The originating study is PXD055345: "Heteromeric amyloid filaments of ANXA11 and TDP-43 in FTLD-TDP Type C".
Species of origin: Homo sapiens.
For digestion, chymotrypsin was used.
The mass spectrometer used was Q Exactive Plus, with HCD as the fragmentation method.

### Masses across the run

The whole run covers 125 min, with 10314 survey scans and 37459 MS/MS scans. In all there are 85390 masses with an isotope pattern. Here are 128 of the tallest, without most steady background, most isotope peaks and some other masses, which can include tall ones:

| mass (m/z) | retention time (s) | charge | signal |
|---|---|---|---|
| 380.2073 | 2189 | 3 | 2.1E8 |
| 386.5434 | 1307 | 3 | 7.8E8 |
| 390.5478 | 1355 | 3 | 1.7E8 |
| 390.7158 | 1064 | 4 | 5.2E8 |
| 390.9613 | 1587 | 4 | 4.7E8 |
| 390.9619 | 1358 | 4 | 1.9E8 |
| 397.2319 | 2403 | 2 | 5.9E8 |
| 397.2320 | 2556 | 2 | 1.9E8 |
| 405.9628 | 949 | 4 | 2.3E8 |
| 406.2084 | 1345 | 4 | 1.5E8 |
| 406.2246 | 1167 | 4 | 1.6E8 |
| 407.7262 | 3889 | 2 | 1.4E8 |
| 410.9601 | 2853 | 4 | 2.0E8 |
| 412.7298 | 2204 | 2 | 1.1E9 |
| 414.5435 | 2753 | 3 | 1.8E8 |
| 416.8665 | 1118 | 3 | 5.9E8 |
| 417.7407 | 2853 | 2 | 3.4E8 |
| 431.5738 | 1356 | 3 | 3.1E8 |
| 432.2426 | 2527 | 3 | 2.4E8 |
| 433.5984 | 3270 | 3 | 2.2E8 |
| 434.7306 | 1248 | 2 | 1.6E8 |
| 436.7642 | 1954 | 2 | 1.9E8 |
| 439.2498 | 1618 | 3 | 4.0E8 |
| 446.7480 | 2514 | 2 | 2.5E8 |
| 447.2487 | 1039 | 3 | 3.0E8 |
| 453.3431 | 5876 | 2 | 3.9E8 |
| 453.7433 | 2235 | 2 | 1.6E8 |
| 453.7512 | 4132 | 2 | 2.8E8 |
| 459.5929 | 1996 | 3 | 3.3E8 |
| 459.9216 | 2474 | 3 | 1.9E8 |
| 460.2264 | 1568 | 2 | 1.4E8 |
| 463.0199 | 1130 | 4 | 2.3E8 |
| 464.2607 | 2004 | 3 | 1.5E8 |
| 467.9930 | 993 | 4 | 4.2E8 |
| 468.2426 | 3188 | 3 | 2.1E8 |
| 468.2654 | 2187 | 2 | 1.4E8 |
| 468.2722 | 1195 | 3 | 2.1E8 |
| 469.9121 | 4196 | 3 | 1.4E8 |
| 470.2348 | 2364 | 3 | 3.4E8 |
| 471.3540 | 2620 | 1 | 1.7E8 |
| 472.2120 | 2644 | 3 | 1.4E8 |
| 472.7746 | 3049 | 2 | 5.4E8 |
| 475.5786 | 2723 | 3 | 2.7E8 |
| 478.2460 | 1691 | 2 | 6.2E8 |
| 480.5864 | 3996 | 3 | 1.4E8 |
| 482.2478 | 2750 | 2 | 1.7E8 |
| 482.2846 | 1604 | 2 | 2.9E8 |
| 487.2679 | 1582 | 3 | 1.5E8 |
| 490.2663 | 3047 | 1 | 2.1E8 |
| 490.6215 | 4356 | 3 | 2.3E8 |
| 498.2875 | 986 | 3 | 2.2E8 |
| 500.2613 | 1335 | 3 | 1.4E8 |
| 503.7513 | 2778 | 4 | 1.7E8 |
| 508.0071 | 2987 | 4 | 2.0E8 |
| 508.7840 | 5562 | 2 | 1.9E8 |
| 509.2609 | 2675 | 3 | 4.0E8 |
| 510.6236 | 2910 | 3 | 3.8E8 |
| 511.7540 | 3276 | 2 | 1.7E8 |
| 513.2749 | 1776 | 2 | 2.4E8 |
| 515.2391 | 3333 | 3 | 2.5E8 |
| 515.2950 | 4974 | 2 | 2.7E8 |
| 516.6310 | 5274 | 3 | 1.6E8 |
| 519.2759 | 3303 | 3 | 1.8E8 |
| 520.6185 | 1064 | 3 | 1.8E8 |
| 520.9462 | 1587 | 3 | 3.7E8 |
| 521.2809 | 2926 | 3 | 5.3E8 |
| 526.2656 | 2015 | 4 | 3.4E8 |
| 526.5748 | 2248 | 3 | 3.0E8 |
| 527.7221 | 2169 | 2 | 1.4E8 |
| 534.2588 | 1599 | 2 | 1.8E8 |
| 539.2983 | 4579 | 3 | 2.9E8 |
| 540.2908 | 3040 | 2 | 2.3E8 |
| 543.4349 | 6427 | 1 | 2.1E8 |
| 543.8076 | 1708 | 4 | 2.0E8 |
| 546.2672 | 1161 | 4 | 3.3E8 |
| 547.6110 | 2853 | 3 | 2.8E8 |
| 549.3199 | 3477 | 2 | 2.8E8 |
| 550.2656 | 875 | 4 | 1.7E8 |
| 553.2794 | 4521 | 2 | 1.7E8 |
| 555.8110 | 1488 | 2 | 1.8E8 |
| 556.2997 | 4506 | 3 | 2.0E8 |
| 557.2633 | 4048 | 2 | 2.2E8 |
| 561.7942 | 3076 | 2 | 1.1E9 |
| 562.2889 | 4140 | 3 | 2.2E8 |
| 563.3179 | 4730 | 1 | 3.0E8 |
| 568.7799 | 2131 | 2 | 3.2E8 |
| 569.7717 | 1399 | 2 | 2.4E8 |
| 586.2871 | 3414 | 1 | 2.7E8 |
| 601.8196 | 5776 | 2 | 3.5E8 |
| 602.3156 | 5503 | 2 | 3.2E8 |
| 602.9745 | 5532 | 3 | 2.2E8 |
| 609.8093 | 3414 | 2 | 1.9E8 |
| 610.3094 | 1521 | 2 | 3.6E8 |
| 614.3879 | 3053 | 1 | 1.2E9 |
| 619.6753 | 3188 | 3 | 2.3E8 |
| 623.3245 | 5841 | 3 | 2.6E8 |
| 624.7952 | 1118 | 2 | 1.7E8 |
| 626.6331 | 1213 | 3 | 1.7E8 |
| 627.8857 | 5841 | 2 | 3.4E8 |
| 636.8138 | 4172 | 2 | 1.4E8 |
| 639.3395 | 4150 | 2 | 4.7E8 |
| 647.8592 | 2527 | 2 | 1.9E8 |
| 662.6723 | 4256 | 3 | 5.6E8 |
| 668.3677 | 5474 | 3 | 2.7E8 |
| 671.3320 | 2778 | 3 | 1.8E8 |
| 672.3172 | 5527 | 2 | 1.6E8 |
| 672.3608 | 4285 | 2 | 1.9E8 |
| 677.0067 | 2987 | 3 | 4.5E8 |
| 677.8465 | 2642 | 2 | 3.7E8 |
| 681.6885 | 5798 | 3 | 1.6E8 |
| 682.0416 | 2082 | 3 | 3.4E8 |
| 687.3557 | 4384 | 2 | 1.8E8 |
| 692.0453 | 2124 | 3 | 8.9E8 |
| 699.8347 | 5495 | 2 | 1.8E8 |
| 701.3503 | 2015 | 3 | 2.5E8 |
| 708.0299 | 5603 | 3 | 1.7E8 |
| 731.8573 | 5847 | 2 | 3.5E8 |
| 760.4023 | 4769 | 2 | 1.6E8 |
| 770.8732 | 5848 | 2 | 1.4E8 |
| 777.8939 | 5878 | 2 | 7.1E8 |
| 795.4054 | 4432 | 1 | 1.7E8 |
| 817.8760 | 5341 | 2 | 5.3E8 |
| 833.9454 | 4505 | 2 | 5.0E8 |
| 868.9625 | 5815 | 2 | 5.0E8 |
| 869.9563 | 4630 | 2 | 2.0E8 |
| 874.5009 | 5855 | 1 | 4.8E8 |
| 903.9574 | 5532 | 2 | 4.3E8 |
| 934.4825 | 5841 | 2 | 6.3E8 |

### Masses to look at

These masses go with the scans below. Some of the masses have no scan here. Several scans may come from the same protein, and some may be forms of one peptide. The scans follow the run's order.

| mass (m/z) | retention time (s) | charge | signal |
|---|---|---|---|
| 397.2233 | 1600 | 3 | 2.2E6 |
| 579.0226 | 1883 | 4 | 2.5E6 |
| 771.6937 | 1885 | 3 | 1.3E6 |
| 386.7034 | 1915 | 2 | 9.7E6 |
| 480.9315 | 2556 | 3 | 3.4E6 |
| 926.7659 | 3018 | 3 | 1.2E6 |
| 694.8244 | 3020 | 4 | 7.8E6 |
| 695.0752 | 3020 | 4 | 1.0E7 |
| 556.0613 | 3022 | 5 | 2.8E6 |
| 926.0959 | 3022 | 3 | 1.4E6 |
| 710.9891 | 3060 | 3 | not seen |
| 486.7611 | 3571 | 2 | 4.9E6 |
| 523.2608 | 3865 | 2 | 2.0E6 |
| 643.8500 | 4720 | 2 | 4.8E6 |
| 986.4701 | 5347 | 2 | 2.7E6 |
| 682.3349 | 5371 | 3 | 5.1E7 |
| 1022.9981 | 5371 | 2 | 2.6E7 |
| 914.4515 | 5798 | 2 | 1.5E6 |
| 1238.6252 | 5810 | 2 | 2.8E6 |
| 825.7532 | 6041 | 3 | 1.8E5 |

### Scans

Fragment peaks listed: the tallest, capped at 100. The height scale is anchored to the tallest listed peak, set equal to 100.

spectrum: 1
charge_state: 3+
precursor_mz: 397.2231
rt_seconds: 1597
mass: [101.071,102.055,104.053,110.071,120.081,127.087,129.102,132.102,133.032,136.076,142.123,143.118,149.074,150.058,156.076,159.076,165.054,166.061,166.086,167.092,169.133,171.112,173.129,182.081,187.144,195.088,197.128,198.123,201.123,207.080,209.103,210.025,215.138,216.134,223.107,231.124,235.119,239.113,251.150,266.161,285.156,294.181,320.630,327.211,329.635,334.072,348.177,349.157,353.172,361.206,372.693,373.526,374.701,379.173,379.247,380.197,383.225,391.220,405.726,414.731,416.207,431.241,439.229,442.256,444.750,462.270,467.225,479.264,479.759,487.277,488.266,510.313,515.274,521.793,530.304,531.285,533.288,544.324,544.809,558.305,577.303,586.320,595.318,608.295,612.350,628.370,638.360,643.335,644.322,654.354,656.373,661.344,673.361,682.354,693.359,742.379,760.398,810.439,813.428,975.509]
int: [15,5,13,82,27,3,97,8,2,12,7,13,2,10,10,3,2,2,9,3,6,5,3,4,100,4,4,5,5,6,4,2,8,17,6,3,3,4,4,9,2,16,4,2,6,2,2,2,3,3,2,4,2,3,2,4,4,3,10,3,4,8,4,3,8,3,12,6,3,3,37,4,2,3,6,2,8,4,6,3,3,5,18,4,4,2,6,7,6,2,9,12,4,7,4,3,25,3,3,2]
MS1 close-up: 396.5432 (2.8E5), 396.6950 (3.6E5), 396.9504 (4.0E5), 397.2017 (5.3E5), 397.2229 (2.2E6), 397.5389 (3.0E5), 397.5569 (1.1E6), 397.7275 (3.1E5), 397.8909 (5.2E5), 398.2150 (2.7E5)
Proposed peptides: {"TISKSELHKF": "99%"}
Protein: Septin-8 (SEPTIN8, Q92599)
Fragment ions: immonium E (102.055) | immonium H (110.071) | immonium F (120.081) | y1 (166.086) | int. IS-CO (173.129) | a2 (187.144) | b2-H2O (197.128) | int. SK-H2O (198.123) | int. IS (201.123) | b2 (215.138) | int. SK (216.134) | int. LH (251.150) | int. HK (266.161) | y2 (294.181) | int. LHK (379.247) | p-H2O 3+ (391.220) | y3 (431.241) | y7 2+ (444.750) | int. SELH (467.225) | y8-H2O 2+ (479.264) | y8 2+ (488.266) | y4 (544.324) | y9 2+ (544.809) | y5 (673.361) | y6 (760.398)

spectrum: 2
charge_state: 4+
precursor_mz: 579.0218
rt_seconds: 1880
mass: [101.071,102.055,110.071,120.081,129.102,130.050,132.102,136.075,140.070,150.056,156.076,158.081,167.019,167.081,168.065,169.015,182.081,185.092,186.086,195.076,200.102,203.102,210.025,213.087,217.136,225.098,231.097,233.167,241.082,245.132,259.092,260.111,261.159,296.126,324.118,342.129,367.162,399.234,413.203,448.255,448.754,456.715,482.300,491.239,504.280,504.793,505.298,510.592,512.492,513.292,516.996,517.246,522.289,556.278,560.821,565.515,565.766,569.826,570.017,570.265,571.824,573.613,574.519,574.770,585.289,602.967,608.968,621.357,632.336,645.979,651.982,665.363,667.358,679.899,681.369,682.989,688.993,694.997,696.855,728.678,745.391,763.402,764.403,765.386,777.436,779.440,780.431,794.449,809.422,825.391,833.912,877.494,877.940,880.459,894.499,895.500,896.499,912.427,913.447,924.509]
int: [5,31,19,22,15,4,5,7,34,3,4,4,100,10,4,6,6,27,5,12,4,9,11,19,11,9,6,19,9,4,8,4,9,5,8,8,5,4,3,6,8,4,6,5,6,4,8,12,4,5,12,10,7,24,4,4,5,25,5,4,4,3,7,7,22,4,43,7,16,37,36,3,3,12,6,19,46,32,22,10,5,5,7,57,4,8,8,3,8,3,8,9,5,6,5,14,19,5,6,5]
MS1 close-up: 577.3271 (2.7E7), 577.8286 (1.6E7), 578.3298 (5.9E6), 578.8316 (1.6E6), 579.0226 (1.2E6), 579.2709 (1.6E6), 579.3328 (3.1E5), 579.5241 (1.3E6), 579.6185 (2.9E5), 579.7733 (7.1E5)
Proposed peptides: {"ETEEASHHEAC(+57.02)VRLRPQTY": "99%"}
Protein: Septin-8 (SEPTIN8, Q92599)
Fragment ions: immonium Q (101.071) | a1 (102.055) | immonium H (110.071) | immonium Y (136.075) | y1 (182.081) | a2 (203.102) | b2-H2O (213.087) | b2 (231.097) | b3-H2O (342.129) | y12 3+ (510.592) | y13 3+ (556.278) | p-H2O 4+ (574.519) | p-NH3 4+ (574.770) | y14 3+ (585.289) | y15 3+ (608.968) | y10 2+ (632.336) | y16 3+ (651.982) | y17 3+ (694.997) | y11 2+ (696.855) | y18 3+ (728.678) | y12 2+ (765.386) | y13 2+ (833.912)

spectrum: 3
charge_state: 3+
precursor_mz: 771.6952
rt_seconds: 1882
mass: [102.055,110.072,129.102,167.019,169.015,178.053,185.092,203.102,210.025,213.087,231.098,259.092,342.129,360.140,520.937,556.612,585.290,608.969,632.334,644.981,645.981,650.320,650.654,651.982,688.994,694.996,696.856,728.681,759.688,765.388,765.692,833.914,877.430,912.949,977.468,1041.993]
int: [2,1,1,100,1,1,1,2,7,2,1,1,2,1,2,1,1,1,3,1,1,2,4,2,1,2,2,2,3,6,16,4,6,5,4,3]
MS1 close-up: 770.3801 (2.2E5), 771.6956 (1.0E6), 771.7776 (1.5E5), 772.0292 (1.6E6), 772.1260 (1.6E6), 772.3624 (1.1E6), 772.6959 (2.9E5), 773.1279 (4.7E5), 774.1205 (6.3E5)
Same neutral mass as scan 2, at another charge and at about the same time. Recurring here: scan 2's b2, y10 2+, y11 2+, y12 2+, y13 2+, y16 3+, y17 3+ and y18 3+.
Proposed peptides: {"ETEEASHHEAC(+57.02)VRLRPQTY": "90%"}
Protein: Septin-8 (SEPTIN8, Q92599)
Fragment ions: a1 (102.055) | immonium H (110.072) | a2 (203.102) | b2-H2O (213.087) | b2 (231.098) | b3-H2O (342.129) | b3 (360.140) | y10 2+ (632.334) | y16 3+ (651.982) | y17 3+ (694.996) | y11 2+ (696.856) | y18 3+ (728.681) | y12 2+ (765.388) | p-H2O 3+ (765.692) | y13 2+ (833.914) | y14 2+ (877.430) | y15 2+ (912.949) | y16 2+ (977.468) | y17 2+ (1041.993)

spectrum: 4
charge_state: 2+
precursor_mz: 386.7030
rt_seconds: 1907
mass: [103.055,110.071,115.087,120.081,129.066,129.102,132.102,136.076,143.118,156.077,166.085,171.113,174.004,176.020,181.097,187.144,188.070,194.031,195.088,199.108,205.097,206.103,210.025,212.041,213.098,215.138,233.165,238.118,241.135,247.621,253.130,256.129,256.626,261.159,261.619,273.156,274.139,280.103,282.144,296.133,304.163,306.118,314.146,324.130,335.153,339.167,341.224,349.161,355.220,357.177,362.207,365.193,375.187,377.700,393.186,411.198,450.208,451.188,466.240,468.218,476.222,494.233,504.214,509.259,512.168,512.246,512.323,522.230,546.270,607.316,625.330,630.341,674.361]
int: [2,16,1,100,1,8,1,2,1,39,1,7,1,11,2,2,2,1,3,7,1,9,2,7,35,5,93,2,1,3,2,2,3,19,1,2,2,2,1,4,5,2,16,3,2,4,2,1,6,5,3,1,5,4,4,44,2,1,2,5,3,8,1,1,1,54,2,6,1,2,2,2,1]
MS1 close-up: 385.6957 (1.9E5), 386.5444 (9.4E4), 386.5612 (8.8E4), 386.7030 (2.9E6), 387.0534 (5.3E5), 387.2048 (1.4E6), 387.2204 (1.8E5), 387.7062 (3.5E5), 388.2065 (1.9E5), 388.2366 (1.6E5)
Proposed peptides: {"FITPTGH": "99%"}
Protein: Septin-8 (SEPTIN8, Q92599)
Fragment ions: immonium H (110.071) | immonium F (120.081) | y1 (156.077) | int. TP-CO (171.113) | int. TP-H2O (181.097) | int. IT-CO (187.144) | y2-H2O (195.088) | int. TP (199.108) | y4 2+ (206.103) | y2 (213.098) | int. IT (215.138) | a2 (233.165) | int. PTG-H2O (238.118) | y5-H2O 2+ (247.621) | int. PTG (256.129) | y5 2+ (256.626) | b2 (261.159) | y3-H2O (296.133) | y6-H2O 2+ (304.163) | y3 (314.146) | int. TPTG (357.177) | b3 (362.207) | p-H2O 2+ (377.700) | y4-H2O (393.186) | y4 (411.198) | y5-H2O (494.233) | y5 (512.246) | y6-H2O (607.316) | y6 (625.330)

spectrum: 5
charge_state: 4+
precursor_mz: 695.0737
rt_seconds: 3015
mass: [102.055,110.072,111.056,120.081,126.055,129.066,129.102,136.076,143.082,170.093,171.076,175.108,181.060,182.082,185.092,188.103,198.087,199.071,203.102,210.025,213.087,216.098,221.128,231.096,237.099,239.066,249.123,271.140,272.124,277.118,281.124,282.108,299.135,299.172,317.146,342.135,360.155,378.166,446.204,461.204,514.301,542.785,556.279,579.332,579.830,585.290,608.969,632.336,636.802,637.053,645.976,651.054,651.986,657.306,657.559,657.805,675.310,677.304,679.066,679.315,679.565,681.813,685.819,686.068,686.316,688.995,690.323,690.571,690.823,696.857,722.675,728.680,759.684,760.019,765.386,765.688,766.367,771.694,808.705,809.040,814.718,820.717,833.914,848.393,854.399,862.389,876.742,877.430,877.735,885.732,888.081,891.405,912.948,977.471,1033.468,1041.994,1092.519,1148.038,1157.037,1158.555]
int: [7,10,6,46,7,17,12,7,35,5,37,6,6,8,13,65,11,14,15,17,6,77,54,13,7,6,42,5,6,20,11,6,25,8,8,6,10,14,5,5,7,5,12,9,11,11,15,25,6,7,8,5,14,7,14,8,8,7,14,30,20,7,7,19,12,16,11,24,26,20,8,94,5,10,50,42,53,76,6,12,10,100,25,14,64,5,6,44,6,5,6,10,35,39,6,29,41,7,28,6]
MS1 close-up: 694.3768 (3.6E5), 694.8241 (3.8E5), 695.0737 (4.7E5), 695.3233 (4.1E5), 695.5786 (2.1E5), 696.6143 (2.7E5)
Proposed peptides: {"NTTFETEEASHHEAC(+57.02)VRLRPQTY via the M+1 peak": "99%"}
Protein: Septin-8 (SEPTIN8, Q92599)
Fragment ions: immonium E (102.055) | immonium H (110.072) | immonium F (120.081) | immonium Y (136.076) | int. TT-CO (175.108) | y1 (182.082) | int. TT-H2O (185.092) | a2 (188.103) | b2-H2O (198.087) | b2-NH3 (199.071) | int. TT (203.102) | int. ET-H2O (213.087) | b2 (216.098) | int. TF-CO (221.128) | int. ET (231.096) | int. TF (249.123) | int. FE (277.118) | b3-H2O (299.135) | b3 (317.146) | int. TFE-H2O (360.155) | int. TFE (378.166) | b4-H2O (446.204) | y13 3+ (556.279) | y14 3+ (585.290) | y15 3+ (608.969) | y10 2+ (632.336) | y16 3+ (651.986) | p-H2O 4+ (690.323) | p-NH3 4+ (690.571) | p-NH3 4+ 13C (690.823) | y11 2+ (696.857) | y18 3+ (728.680) | y12 2+ (765.386) | y19 3+ (771.694) | y20 3+ (820.717) | y13 2+ (833.914) | y21 3+ (854.399) | y14 2+ (877.430) | y22 3+ (888.081) | y15 2+ (912.948) | y16 2+ (977.471) | y17 2+ (1041.994) | y18 2+ (1092.519) | y19-H2O 2+ (1148.038) | y19 2+ (1157.037)

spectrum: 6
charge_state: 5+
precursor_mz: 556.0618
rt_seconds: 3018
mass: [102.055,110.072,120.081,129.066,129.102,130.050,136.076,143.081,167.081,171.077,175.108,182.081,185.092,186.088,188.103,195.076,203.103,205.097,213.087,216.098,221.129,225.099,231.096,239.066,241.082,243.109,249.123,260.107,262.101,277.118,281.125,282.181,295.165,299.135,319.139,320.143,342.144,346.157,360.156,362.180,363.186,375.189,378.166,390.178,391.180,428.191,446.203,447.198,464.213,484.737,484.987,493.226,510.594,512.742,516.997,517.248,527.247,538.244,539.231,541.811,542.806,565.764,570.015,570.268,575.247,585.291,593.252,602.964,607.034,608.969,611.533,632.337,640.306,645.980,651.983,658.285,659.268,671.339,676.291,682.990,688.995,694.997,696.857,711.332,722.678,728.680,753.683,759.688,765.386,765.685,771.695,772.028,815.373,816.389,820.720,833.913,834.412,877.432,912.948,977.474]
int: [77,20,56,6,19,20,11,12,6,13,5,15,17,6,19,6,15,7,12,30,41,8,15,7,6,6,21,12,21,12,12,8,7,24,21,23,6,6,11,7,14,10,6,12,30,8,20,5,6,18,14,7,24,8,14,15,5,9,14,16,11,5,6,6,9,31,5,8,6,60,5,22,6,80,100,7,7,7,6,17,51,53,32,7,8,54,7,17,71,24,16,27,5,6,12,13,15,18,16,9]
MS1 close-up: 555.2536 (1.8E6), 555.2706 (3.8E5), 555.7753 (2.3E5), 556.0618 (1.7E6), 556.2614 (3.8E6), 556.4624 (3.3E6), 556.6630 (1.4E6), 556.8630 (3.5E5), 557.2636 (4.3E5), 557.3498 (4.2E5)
Against scan 3, the neutral mass is about 463.21 Da heavier. Shared peaks include scan 3's y12 2+, y13 2+, y14 2+, y15 2+, y16 2+, y16 3+, y17 3+ and y18 3+.
Proposed peptides: {"NTTFETEEASHHEAC(+57.02)VRLRPQTY": "99%"}
Protein: Septin-8 (SEPTIN8, Q92599)
Fragment ions: immonium E (102.055) | immonium H (110.072) | immonium F (120.081) | immonium Y (136.076) | int. TT-CO (175.108) | y1 (182.081) | int. TT-H2O (185.092) | a2 (188.103) | int. TT (203.103) | int. ET-H2O (213.087) | b2 (216.098) | int. TF-CO (221.129) | int. SH (225.099) | int. ET (231.096) | int. TF (249.123) | int. C(+57.02)V (260.107) | int. FE (277.118) | b3-H2O (299.135) | int. TFE-H2O (360.156) | int. TFE (378.166) | b4-H2O (446.203) | b4 (464.213) | y12 3+ (510.594) | b5-H2O (575.247) | y14 3+ (585.291) | b5 (593.252) | y15 3+ (608.969) | y10 2+ (632.337) | y16 3+ (651.983) | b6-H2O (676.291) | y17 3+ (694.997) | y11 2+ (696.857) | y18 3+ (728.680) | y12 2+ (765.386) | y19 3+ (771.695) | y19 3+ 13C (772.028) | y20 3+ (820.720) | y13 2+ (833.913) | y13 2+ 13C (834.412) | y14 2+ (877.432) | y15 2+ (912.948) | y16 2+ (977.474)

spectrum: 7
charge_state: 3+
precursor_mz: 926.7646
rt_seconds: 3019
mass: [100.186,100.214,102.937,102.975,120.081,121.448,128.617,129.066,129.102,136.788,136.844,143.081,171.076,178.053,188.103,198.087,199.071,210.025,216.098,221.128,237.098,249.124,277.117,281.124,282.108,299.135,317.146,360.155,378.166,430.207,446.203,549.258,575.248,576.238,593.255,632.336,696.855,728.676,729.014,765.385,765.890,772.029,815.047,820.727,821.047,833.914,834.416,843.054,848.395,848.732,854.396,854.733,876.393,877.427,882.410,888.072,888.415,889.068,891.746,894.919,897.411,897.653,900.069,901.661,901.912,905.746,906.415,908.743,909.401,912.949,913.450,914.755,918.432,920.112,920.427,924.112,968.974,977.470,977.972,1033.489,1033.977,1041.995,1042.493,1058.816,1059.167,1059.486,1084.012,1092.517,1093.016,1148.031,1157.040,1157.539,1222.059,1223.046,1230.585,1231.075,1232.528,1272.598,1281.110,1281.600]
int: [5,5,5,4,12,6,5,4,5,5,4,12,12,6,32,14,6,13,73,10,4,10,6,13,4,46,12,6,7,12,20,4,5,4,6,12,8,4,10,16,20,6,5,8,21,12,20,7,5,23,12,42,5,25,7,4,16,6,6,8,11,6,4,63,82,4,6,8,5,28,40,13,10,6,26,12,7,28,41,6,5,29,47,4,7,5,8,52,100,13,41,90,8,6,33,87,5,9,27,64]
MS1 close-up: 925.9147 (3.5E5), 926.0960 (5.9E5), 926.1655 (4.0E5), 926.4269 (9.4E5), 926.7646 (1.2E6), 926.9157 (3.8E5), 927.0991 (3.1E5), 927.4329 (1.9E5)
Proposed peptides: {"NTTFETEEASHHEAC(+57.02)VRLRPQTY via the M+2 peak": "99%"}
Protein: Septin-8 (SEPTIN8, Q92599)
Fragment ions: immonium F (120.081) | a2 (188.103) | b2-H2O (198.087) | b2-NH3 (199.071) | b2 (216.098) | b3-H2O (299.135) | b3 (317.146) | int. TFE-H2O (360.155) | int. TFE (378.166) | b4-H2O (446.203) | b5-H2O (575.248) | b5 (593.255) | y10 2+ (632.336) | y11 2+ (696.855) | y12 2+ (765.385) | y12 2+ 13C (765.890) | y13 2+ (833.914) | y13 2+ 13C (834.416) | y21 3+ (854.396) | y21 3+ 13C (854.733) | y14 2+ (877.427) | y15 2+ (912.949) | y15 2+ 13C (913.450) | p-NH3 3+ (920.427) | y16 2+ (977.470) | y16 2+ 13C (977.972) | y17 2+ (1041.995) | y17 2+ 13C (1042.493) | y18-NH3 2+ (1084.012) | y18 2+ (1092.517) | y18 2+ 13C (1093.016) | y19-H2O 2+ (1148.031) | y19 2+ (1157.040) | y19 2+ 13C (1157.539) | y20-NH3 2+ (1222.059)

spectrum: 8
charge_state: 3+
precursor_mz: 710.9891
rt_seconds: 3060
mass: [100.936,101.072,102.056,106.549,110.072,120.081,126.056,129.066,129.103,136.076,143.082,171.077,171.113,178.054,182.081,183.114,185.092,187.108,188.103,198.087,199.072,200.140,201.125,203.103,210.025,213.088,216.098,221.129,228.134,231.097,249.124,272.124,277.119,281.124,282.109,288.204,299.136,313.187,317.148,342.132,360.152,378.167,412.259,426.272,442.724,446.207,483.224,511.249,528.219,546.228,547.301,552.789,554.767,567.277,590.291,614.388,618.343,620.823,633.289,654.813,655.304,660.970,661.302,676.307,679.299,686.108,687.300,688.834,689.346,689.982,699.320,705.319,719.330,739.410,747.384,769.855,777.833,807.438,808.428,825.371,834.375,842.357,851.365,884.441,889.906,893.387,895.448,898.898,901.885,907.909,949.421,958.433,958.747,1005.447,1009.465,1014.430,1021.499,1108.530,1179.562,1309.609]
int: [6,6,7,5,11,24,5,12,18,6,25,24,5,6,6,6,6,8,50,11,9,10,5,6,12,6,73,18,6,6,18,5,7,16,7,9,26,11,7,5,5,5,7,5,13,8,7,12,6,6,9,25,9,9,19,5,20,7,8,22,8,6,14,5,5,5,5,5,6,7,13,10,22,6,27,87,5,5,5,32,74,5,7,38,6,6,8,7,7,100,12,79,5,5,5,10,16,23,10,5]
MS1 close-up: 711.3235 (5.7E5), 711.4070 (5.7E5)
Against scan 6, the neutral mass is about 645.33 Da lighter. Recurring here: that scan's b2. Moved by the same mass, divided by the ion's charge: scan 6's y12 2+ to 442.724 (y7 2+ here), y13 2+ to 511.249 (y8 2+ here), y14 2+ to 554.767 (y9 2+ here), y15 2+ to 590.291 (y10 2+ here), y16 2+ to 654.813 (y11 2+ here).
Proposed peptides: {"NTTFETEEASHHEAC(+57.02)VRL": "99%"}
Protein: Septin-8 (SEPTIN8, Q92599)
Fragment ions: immonium E (102.056) | immonium H (110.072) | immonium F (120.081) | int. TT-H2O (185.092) | a2 (188.103) | b2-H2O (198.087) | b2-NH3 (199.072) | int. TT (203.103) | int. ET-H2O (213.088) | b2 (216.098) | int. TF-CO (221.129) | int. ET (231.097) | int. TF (249.124) | int. FE (277.119) | y2 (288.204) | b3-H2O (299.136) | b3 (317.148) | int. TFE-H2O (360.152) | int. TFE (378.167) | y7 2+ (442.724) | b4-H2O (446.207) | y8 2+ (511.249) | y4 (547.301) | y9 2+ (554.767) | y10 2+ (590.291) | y5 (618.343) | y11 2+ (654.813) | p-NH3 3+ (705.319) | y12 2+ (719.330) | y6 (747.384) | y13 2+ (769.855) | y14-H2O 2+ (825.371) | y14 2+ (834.375) | y7 (884.441) | y15-H2O 2+ (898.898) | y15 2+ (907.909) | y16-H2O 2+ (949.421) | y16 2+ (958.433) | y8 (1021.499) | y9 (1108.530) | y10 (1179.562)

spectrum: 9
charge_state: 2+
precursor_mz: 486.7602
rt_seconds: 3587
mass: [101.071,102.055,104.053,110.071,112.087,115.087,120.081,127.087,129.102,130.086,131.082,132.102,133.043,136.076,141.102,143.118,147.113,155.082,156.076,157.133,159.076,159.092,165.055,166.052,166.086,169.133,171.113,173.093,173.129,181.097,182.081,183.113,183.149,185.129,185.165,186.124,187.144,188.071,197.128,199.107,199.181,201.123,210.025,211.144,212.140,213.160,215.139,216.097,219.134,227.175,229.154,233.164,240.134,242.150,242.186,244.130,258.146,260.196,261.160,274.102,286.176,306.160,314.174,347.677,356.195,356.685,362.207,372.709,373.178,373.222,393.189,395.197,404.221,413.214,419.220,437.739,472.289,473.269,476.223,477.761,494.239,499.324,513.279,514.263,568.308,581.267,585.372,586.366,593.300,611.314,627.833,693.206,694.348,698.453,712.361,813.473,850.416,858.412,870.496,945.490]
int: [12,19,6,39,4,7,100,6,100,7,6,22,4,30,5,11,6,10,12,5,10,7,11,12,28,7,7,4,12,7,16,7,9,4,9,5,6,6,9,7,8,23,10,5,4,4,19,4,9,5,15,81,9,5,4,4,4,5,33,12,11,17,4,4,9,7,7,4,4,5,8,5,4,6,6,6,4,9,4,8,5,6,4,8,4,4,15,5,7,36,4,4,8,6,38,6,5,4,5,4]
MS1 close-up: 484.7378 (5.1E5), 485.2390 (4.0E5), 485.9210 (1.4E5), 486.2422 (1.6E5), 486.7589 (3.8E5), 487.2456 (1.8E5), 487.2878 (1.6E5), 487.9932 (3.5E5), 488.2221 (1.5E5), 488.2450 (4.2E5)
Compared with scan 4, this peptide measures about 200.11 Da heavier. Shared peaks include that scan's b2 and b3. Shifted by that mass, divided by the ion's charge: scan 4's y1 to 356.195 (y3 here), y2 to 413.214 (y4 here), y3 to 514.263 (y5 here), y4 to 611.314 (y6 here), y4 2+ to 306.160 (y6 2+ here).
Proposed peptides: {"FITPTGHSL": "99%"}
Protein: Septin-8 (SEPTIN8, Q92599)
Fragment ions: immonium H (110.071) | immonium F (120.081) | int. TG-CO (131.082) | y1 (132.102) | int. TG (159.076) | int. TP-CO (171.113) | int. TP-H2O (181.097) | int. IT-CO (187.144) | int. IT-H2O (197.128) | int. TP (199.107) | y2-H2O (201.123) | int. IT (215.139) | y2 (219.134) | a2 (233.164) | b2 (261.160) | y6 2+ (306.160) | y7-H2O 2+ (347.677) | y3 (356.195) | y7 2+ (356.685) | b3 (362.207) | int. PTGH (393.189) | y8-H2O 2+ (404.221) | y4 (413.214) | p-H2O 2+ (477.761) | y5 (514.263) | y6-H2O (593.300) | y6 (611.314) | y7-H2O (694.348) | y7 (712.361)

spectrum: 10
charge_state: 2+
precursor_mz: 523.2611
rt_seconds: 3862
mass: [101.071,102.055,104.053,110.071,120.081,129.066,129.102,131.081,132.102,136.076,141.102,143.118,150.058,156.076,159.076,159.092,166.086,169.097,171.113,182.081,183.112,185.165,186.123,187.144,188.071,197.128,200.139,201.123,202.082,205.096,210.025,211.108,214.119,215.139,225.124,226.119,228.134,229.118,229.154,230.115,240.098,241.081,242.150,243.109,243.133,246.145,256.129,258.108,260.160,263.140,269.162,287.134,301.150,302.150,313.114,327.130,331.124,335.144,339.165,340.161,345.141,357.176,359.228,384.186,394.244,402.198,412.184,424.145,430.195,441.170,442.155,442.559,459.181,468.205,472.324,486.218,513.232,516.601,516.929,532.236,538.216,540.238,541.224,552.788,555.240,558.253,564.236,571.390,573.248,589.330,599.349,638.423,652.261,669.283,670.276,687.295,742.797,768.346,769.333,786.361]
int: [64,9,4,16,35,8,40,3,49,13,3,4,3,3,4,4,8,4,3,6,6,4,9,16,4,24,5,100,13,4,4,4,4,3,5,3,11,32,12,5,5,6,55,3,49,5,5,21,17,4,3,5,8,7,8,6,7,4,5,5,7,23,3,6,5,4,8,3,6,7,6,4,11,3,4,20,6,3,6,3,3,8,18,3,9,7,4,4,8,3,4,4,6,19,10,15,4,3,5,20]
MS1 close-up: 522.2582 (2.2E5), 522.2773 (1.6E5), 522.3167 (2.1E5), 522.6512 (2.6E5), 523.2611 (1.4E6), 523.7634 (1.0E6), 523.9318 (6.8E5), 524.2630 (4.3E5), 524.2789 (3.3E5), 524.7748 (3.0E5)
Proposed peptides: {"DLQESNVQL": "98%"}
Protein: Septin-8 (SEPTIN8, Q92599)
Fragment ions: immonium Q (101.071) | immonium E (102.055) | y1 (132.102) | a2 (201.123) | b2-H2O (211.108) | b2 (229.118) | y2-H2O (242.150) | y2-NH3 (243.133) | y2 (260.160) | int. SNV (301.150) | int. ESN-H2O (313.114) | int. QES-H2O (327.130) | int. ESN (331.124) | b3-H2O (339.165) | int. QES (345.141) | b3 (357.176) | y3 (359.228) | int. ESNV (430.195) | int. QESN (459.181) | b4-H2O (468.205) | b4 (486.218) | b5-H2O (555.240) | b5 (573.248) | b6-H2O (669.283) | b6 (687.295) | b7-H2O (768.346) | b7-NH3 (769.333) | b7 (786.361)

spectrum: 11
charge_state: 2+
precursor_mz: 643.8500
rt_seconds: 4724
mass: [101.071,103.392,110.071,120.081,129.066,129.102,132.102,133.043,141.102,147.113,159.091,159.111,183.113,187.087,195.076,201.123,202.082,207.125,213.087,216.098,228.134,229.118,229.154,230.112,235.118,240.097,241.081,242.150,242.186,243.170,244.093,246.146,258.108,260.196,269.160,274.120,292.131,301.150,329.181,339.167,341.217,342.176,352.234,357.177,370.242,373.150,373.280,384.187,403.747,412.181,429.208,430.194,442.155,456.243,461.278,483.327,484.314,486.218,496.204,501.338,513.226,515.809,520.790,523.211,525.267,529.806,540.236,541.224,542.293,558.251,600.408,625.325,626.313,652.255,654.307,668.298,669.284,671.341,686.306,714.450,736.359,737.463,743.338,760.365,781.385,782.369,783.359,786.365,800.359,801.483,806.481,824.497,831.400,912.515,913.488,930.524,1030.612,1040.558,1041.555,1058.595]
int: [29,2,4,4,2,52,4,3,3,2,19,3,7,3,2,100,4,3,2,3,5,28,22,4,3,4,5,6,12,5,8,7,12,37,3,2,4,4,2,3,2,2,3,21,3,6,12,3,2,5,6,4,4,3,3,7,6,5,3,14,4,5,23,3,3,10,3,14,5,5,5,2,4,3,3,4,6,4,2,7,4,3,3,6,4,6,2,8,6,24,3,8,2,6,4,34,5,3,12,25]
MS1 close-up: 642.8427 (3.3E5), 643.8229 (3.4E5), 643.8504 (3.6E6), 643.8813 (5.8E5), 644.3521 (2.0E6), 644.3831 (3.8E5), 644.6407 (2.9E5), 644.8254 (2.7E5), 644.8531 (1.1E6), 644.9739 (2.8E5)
Compared with scan 10, this peptide measures about 241.18 Da heavier. The peaks in common include that scan's b2, b3, b4, b7 and y1. Moved by the same mass: scan 10's y2 to 501.338 (y4 here), y3 to 600.408 (y5 here).
Proposed peptides: {"DLQESNVQLKL": "99%"}
Protein: Septin-8 (SEPTIN8, Q92599)
Fragment ions: immonium Q (101.071) | y1 (132.102) | a2 (201.123) | int. SN (202.082) | int. VQ (228.134) | b2 (229.118) | int. QE-CO (230.112) | int. QE-H2O (240.097) | int. LQ (242.150) | y2-H2O (242.186) | y2-NH3 (243.170) | int. QE (258.108) | y2 (260.196) | int. SNV (301.150) | a3 (329.181) | b3-H2O (339.167) | int. VQL (341.217) | int. NVQ (342.176) | b3 (357.177) | int. QLK (370.242) | y3 (373.280) | int. SNVQ (429.208) | int. ESNV (430.194) | y4-H2O (483.327) | y4-NH3 (484.314) | b4 (486.218) | y4 (501.338) | y9-H2O 2+ (520.790) | y5 (600.408) | b6-H2O (669.284) | y6 (714.450) | b7 (786.365) | y7 (801.483) | y8-H2O (912.515) | y8 (930.524) | y9-NH3 (1041.555)

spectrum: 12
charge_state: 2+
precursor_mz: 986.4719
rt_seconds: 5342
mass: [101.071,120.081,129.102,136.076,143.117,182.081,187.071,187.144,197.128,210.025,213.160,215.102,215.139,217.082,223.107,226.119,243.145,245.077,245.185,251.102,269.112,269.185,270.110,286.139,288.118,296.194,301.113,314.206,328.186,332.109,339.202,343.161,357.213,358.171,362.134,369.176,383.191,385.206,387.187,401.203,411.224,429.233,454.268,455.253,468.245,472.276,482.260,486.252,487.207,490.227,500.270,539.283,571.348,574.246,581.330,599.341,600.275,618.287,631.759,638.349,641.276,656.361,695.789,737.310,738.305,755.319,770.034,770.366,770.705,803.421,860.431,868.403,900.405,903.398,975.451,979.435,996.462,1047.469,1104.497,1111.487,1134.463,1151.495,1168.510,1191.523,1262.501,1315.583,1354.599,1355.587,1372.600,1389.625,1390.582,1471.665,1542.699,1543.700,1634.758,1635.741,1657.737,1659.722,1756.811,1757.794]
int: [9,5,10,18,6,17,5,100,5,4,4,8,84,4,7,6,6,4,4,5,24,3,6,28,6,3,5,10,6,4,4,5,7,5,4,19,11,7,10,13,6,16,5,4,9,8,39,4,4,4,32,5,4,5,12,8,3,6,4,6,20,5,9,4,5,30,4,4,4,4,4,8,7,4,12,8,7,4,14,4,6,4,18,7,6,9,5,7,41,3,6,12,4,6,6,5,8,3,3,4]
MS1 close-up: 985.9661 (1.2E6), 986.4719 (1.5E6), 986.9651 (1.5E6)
Proposed peptides: {"TIVDAVGFGDQINKDESY via the M+1 peak": "99%"}
Protein: Septin-8 (SEPTIN8, Q92599)
Fragment ions: immonium Q (101.071) | immonium F (120.081) | immonium Y (136.076) | y1 (182.081) | int. DA (187.071) | a2 (187.144) | b2-H2O (197.128) | int. IV (213.160) | int. VD (215.102) | b2 (215.139) | int. ES (217.082) | int. NK (243.145) | int. DE (245.077) | y2-H2O (251.102) | y2 (269.112) | int. VDA (286.139) | b3-H2O (296.194) | int. GDQ (301.113) | b3 (314.206) | int. IVD (328.186) | int. DES (332.109) | int. DAVG (343.161) | int. NKD (358.171) | int. VDAV (385.206) | b4-H2O (411.224) | b4 (429.233) | a5 (472.276) | b5-H2O (482.260) | b5 (500.270) | a6 (571.348) | b6-H2O (581.330) | b6 (599.341) | b7-H2O (638.349) | y5 (641.276) | b7 (656.361) | y6-H2O (737.310) | y6 (755.319) | b8 (803.421) | y7 (868.403) | y8-NH3 (979.435) | y8 (996.462) | y9 (1111.487) | y10 (1168.510) | y11 (1315.583) | y12-H2O (1354.599) | y12 (1372.600) | y13 (1471.665) | y14 (1542.699) | y14 13C (1543.700) | y15 (1657.737) | y16 (1756.811)

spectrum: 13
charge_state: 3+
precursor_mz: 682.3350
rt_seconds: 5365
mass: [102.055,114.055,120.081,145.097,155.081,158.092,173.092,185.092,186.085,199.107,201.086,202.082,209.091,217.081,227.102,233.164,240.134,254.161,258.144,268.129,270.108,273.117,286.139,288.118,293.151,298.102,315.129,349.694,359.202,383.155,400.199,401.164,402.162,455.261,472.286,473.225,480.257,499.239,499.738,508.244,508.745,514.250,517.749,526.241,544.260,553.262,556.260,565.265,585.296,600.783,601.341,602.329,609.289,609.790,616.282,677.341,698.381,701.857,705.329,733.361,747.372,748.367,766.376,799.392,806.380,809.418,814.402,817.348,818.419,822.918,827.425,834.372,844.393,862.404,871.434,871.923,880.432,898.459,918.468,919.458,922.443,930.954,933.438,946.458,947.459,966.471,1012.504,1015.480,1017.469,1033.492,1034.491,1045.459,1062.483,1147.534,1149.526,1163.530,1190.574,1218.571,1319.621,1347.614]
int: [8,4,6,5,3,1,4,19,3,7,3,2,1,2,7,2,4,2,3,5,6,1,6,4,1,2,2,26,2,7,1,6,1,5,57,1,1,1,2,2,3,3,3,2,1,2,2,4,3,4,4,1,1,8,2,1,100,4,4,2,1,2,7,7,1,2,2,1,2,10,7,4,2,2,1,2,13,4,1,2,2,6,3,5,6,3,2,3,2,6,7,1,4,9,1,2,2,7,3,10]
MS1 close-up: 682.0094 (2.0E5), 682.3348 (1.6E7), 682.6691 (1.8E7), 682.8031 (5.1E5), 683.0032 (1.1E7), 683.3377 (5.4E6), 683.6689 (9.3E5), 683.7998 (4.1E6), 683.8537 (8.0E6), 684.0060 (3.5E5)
Proposed peptides: {"(+42.01)-AATDLERFSNAEPEPRSL": "99%"}
Protein: Septin-8 (SEPTIN8, Q92599)
Fragment ions: immonium E (102.055) | b1 (114.055) | immonium F (120.081) | int. AT-CO (145.097) | int. AT-H2O (155.081) | int. NA-CO (158.092) | int. AT (173.092) | b2 (185.092) | int. NA (186.085) | int. EP-CO (199.107) | int. AE (201.086) | int. SN (202.082) | int. EP-H2O (209.091) | int. TD (217.081) | int. EP (227.102) | int. PR (254.161) | a3 (258.144) | b3-H2O (268.129) | int. ATD-H2O (270.108) | int. SNA (273.117) | b3 (286.139) | int. ATD (288.118) | int. NAE (315.129) | y6 2+ (349.694) | b4-H2O (383.155) | b7 2+ (400.199) | b4 (401.164) | int. SNAE (402.162) | y4-NH3 (455.261) | y4 (472.286) | int. PEPR (480.257) | b9-H2O 2+ (508.244) | b5 (514.250) | b10-H2O 2+ (565.265) | b11-H2O 2+ (600.783) | b11 2+ (609.790) | y6 (698.381) | y12 2+ (701.857) | y13 2+ (766.376) | b7 (799.392) | y7-H2O (809.418) | y14-NH3 2+ (814.402) | y14 2+ (822.918) | y7 (827.425) | y15-H2O 2+ (871.434) | y15-NH3 2+ (871.923) | y15 2+ (880.432) | y8 (898.459) | a8 (918.468) | y16-NH3 2+ (922.443) | y16 2+ (930.954) | b8 (946.458) | b8 13C (947.459) | y17 2+ (966.471) | y9 (1012.504) | b9-H2O (1015.480) | b9 (1033.492) | b9 13C (1034.491) | b10 (1147.534) | a11 (1190.574) | b11 (1218.571) | a12 (1319.621) | b12 (1347.614)

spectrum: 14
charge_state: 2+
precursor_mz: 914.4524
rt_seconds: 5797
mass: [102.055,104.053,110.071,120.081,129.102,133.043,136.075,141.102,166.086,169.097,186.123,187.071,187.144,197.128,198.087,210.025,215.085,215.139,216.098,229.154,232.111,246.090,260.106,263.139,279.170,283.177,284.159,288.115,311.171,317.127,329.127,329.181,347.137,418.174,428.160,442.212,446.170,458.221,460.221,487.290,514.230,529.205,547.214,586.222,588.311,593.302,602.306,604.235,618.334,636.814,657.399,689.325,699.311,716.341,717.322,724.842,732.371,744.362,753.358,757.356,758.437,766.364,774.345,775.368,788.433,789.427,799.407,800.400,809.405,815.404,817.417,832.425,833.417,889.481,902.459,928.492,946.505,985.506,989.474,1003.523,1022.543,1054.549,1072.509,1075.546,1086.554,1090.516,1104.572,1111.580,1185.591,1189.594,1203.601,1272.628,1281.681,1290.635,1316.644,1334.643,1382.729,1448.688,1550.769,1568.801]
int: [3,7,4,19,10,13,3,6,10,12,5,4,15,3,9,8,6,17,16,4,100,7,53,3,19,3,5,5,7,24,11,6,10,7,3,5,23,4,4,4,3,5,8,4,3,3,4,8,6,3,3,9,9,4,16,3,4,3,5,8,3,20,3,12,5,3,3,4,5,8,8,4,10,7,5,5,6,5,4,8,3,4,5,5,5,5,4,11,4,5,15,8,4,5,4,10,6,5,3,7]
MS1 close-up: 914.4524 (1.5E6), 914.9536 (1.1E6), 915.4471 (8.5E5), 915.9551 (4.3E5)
Proposed peptides: {"C(+57.02)VGETGIGKSTLMNTLF": "99%"}
Protein: Septin-8 (SEPTIN8, Q92599)
Fragment ions: immonium E (102.055) | immonium M (104.053) | immonium F (120.081) | a1 (133.043) | y1 (166.086) | int. GK (186.123) | int. GE (187.071) | int. TL-CO (187.144) | int. TL-H2O (197.128) | int. NT-H2O (198.087) | int. TL (215.139) | int. NT (216.098) | a2 (232.111) | int. MN (246.090) | b2 (260.106) | y2 (279.170) | int. NTL-H2O (311.171) | b3 (317.127) | int. MNT-H2O (329.127) | int. NTL (329.181) | int. MNT (347.137) | a4 (418.174) | b4-H2O (428.160) | b4 (446.170) | int. TLMN (460.221) | b5-H2O (529.205) | b5 (547.214) | b6-H2O (586.222) | b12-H2O 2+ (593.302) | b12 2+ (602.306) | b6 (604.235) | a7 (689.325) | b7-H2O (699.311) | b14-NH3 2+ (716.341) | b7 (717.322) | b14 2+ (724.842) | b15-H2O 2+ (766.364) | b8 (774.345) | b15 2+ (775.368) | b10 (989.474) | y9 (1054.549) | b11-H2O (1072.509) | b11 (1090.516) | y10 (1111.580) | b12-H2O (1185.591) | b12 (1203.601) | y12 (1281.681) | b13-H2O (1316.644) | b13 (1334.643) | y13 (1382.729) | b14 (1448.688) | y15-H2O (1550.769) | y15 (1568.801)

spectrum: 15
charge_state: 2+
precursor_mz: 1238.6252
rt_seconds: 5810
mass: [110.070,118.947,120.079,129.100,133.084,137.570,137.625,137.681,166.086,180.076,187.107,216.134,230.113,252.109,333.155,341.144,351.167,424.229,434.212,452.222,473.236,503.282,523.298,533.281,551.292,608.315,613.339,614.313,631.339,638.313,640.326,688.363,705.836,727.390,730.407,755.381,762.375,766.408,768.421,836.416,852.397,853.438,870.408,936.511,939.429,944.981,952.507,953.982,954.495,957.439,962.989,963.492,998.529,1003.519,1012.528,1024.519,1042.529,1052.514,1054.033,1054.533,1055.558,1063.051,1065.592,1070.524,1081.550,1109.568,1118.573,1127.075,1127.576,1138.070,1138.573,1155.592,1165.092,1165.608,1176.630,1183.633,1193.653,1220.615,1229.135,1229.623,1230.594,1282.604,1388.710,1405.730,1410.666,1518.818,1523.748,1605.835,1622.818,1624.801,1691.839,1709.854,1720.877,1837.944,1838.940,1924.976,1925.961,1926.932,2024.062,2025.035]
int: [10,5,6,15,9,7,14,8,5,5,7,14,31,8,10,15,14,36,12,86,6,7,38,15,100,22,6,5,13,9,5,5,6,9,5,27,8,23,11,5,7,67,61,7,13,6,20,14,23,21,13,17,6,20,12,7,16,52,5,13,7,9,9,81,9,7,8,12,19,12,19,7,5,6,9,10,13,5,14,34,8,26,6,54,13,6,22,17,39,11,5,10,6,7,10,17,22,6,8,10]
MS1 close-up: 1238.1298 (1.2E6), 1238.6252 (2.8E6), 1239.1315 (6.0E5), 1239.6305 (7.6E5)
Proposed peptides: {"SLGGHVGFDSLPDQLVSKSVTQGF via the M+1 peak": "99%"}
Protein: Septin-8 (SEPTIN8, Q92599)
Fragment ions: immonium H (110.070) | immonium F (120.079) | y1 (166.086) | int. VS (187.107) | int. SK (216.134) | int. TQ (230.113) | int. GGH (252.109) | y3-H2O (333.155) | int. PDQ (341.144) | y3 (351.167) | a5 (424.229) | b5-H2O (434.212) | b5 (452.222) | a6 (523.298) | b6-H2O (533.281) | b6 (551.292) | b7 (608.315) | y6 (638.313) | int. PDQLVS (640.326) | b14 2+ (705.836) | a8 (727.390) | b8 (755.381) | b15 2+ (762.375) | y7 (766.408) | y8-NH3 (836.416) | b9-H2O (852.397) | y8 (853.438) | b9 (870.408) | b10-H2O (939.429) | y9 (952.507) | b19-H2O 2+ (953.982) | b10 (957.439) | b19 2+ (962.989) | b19 2+ 13C (963.492) | b20-H2O 2+ (1003.519) | b20 2+ (1012.528) | a11 (1042.529) | b11-H2O (1052.514) | b21-H2O 2+ (1054.033) | b21-NH3 2+ (1054.533) | b21 2+ (1063.051) | y10 (1065.592) | b11 (1070.524) | y21 2+ (1109.568) | b22-NH3 2+ (1118.573) | b22 2+ (1127.075) | b22 2+ 13C (1127.576) | y22 2+ (1138.070) | y22 2+ 13C (1138.573) | b23 2+ (1155.592) | y11-NH3 (1176.630) | y11 (1193.653) | p-H2O 2+ (1229.135) | p-NH3 2+ (1229.623) | b13 (1282.604) | y13-NH3 (1388.710) | y13 (1405.730) | b14 (1410.666) | y14 (1518.818) | b15 (1523.748) | y15 (1605.835) | b16 (1622.818) | b17-H2O (1691.839) | b17 (1709.854) | y16 (1720.877) | b18 (1837.944) | b18 13C (1838.940) | b19 (1924.976) | b20 (2024.062)

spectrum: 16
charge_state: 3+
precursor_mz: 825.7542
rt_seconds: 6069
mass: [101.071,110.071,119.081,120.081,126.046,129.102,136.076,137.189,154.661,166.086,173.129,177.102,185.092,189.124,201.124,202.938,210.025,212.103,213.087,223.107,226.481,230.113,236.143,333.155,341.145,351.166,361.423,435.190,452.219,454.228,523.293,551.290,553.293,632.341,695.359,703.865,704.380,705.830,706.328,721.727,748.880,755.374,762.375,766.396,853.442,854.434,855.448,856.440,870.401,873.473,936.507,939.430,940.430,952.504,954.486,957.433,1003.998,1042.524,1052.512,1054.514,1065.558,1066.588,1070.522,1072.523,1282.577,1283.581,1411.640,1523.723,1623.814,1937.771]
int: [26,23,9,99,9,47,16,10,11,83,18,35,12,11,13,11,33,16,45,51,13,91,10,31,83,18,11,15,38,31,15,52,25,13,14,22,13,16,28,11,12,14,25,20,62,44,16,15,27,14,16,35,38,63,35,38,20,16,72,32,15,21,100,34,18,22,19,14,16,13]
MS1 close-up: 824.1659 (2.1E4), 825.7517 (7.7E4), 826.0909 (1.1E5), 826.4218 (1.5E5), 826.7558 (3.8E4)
Proposed peptides: {"SLGGHVGFDSLPDQLVSKSVTQGF": "99%"}
Protein: Septin-8 (SEPTIN8, Q92599)
Fragment ions: immonium Q (101.071) | immonium H (110.071) | immonium F (120.081) | y1 (166.086) | a2 (173.129) | int. PD-CO (185.092) | b2 (201.124) | int. TQ-H2O (212.103) | int. PD (213.087) | y2 (223.107) | int. TQ (230.113) | y3-H2O (333.155) | int. PDQ (341.145) | y3 (351.166) | y4-NH3 (435.190) | b5 (452.219) | int. LPDQ (454.228) | a6 (523.293) | b6 (551.290) | int. PDQLV (553.293) | b14 2+ (705.830) | b8 (755.374) | b15 2+ (762.375) | y7 (766.396) | y8 (853.442) | b9 (870.401) | b10-H2O (939.430) | b10-H2O 13C (940.430) | y9 (952.504) | b19-NH3 2+ (954.486) | b10 (957.433) | b20-NH3 2+ (1003.998) | a11 (1042.524) | b11-H2O (1052.512) | b21-NH3 2+ (1054.514) | b11 (1070.522) | y20-NH3 2+ (1072.523) | b13 (1282.577) | b13 13C (1283.581) | b15 (1523.723)

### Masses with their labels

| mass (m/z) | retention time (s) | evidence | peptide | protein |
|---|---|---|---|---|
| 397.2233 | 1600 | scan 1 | TISKSELHKF | SEPTIN8 |
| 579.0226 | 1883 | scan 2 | ETEEASHHEAC(+57.02)VRLRPQTY | SEPTIN8 |
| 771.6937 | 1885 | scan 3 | ETEEASHHEAC(+57.02)VRLRPQTY | SEPTIN8 |
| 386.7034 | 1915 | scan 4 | FITPTGH | SEPTIN8 |
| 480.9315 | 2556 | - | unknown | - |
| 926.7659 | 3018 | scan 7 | NTTFETEEASHHEAC(+57.02)VRLRPQTY via the M+2 peak | SEPTIN8 |
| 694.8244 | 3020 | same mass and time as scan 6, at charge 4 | NTTFETEEASHHEAC(+57.02)VRLRPQTY | SEPTIN8 |
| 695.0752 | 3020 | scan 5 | NTTFETEEASHHEAC(+57.02)VRLRPQTY via the M+1 peak | SEPTIN8 |
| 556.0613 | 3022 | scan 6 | NTTFETEEASHHEAC(+57.02)VRLRPQTY | SEPTIN8 |
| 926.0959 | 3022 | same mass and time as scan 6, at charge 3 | NTTFETEEASHHEAC(+57.02)VRLRPQTY | SEPTIN8 |
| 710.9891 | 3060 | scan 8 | NTTFETEEASHHEAC(+57.02)VRL | SEPTIN8 |
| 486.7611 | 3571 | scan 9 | FITPTGHSL | SEPTIN8 |
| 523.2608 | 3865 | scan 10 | DLQESNVQL | SEPTIN8 |
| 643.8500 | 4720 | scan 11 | DLQESNVQLKL | SEPTIN8 |
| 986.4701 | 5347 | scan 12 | TIVDAVGFGDQINKDESY via the M+1 peak | SEPTIN8 |
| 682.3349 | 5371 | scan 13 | (+42.01)-AATDLERFSNAEPEPRSL | SEPTIN8 |
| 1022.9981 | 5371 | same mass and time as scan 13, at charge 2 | (+42.01)-AATDLERFSNAEPEPRSL | SEPTIN8 |
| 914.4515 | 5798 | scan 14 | C(+57.02)VGETGIGKSTLMNTLF | SEPTIN8 |
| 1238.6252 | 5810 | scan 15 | SLGGHVGFDSLPDQLVSKSVTQGF via the M+1 peak | SEPTIN8 |
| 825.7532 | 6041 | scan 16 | SLGGHVGFDSLPDQLVSKSVTQGF | SEPTIN8 |

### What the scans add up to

- Scans 1, 2, 3, 4, 5, 6, 7, 8, 9, 10, 11, 12, 13, 14, 15 and 16: 12 peptides of Septin-8 (SEPTIN8, Q92599). These scans cover residues 2-43, 49-117, 156-164 and 190-199 of its 483 residues.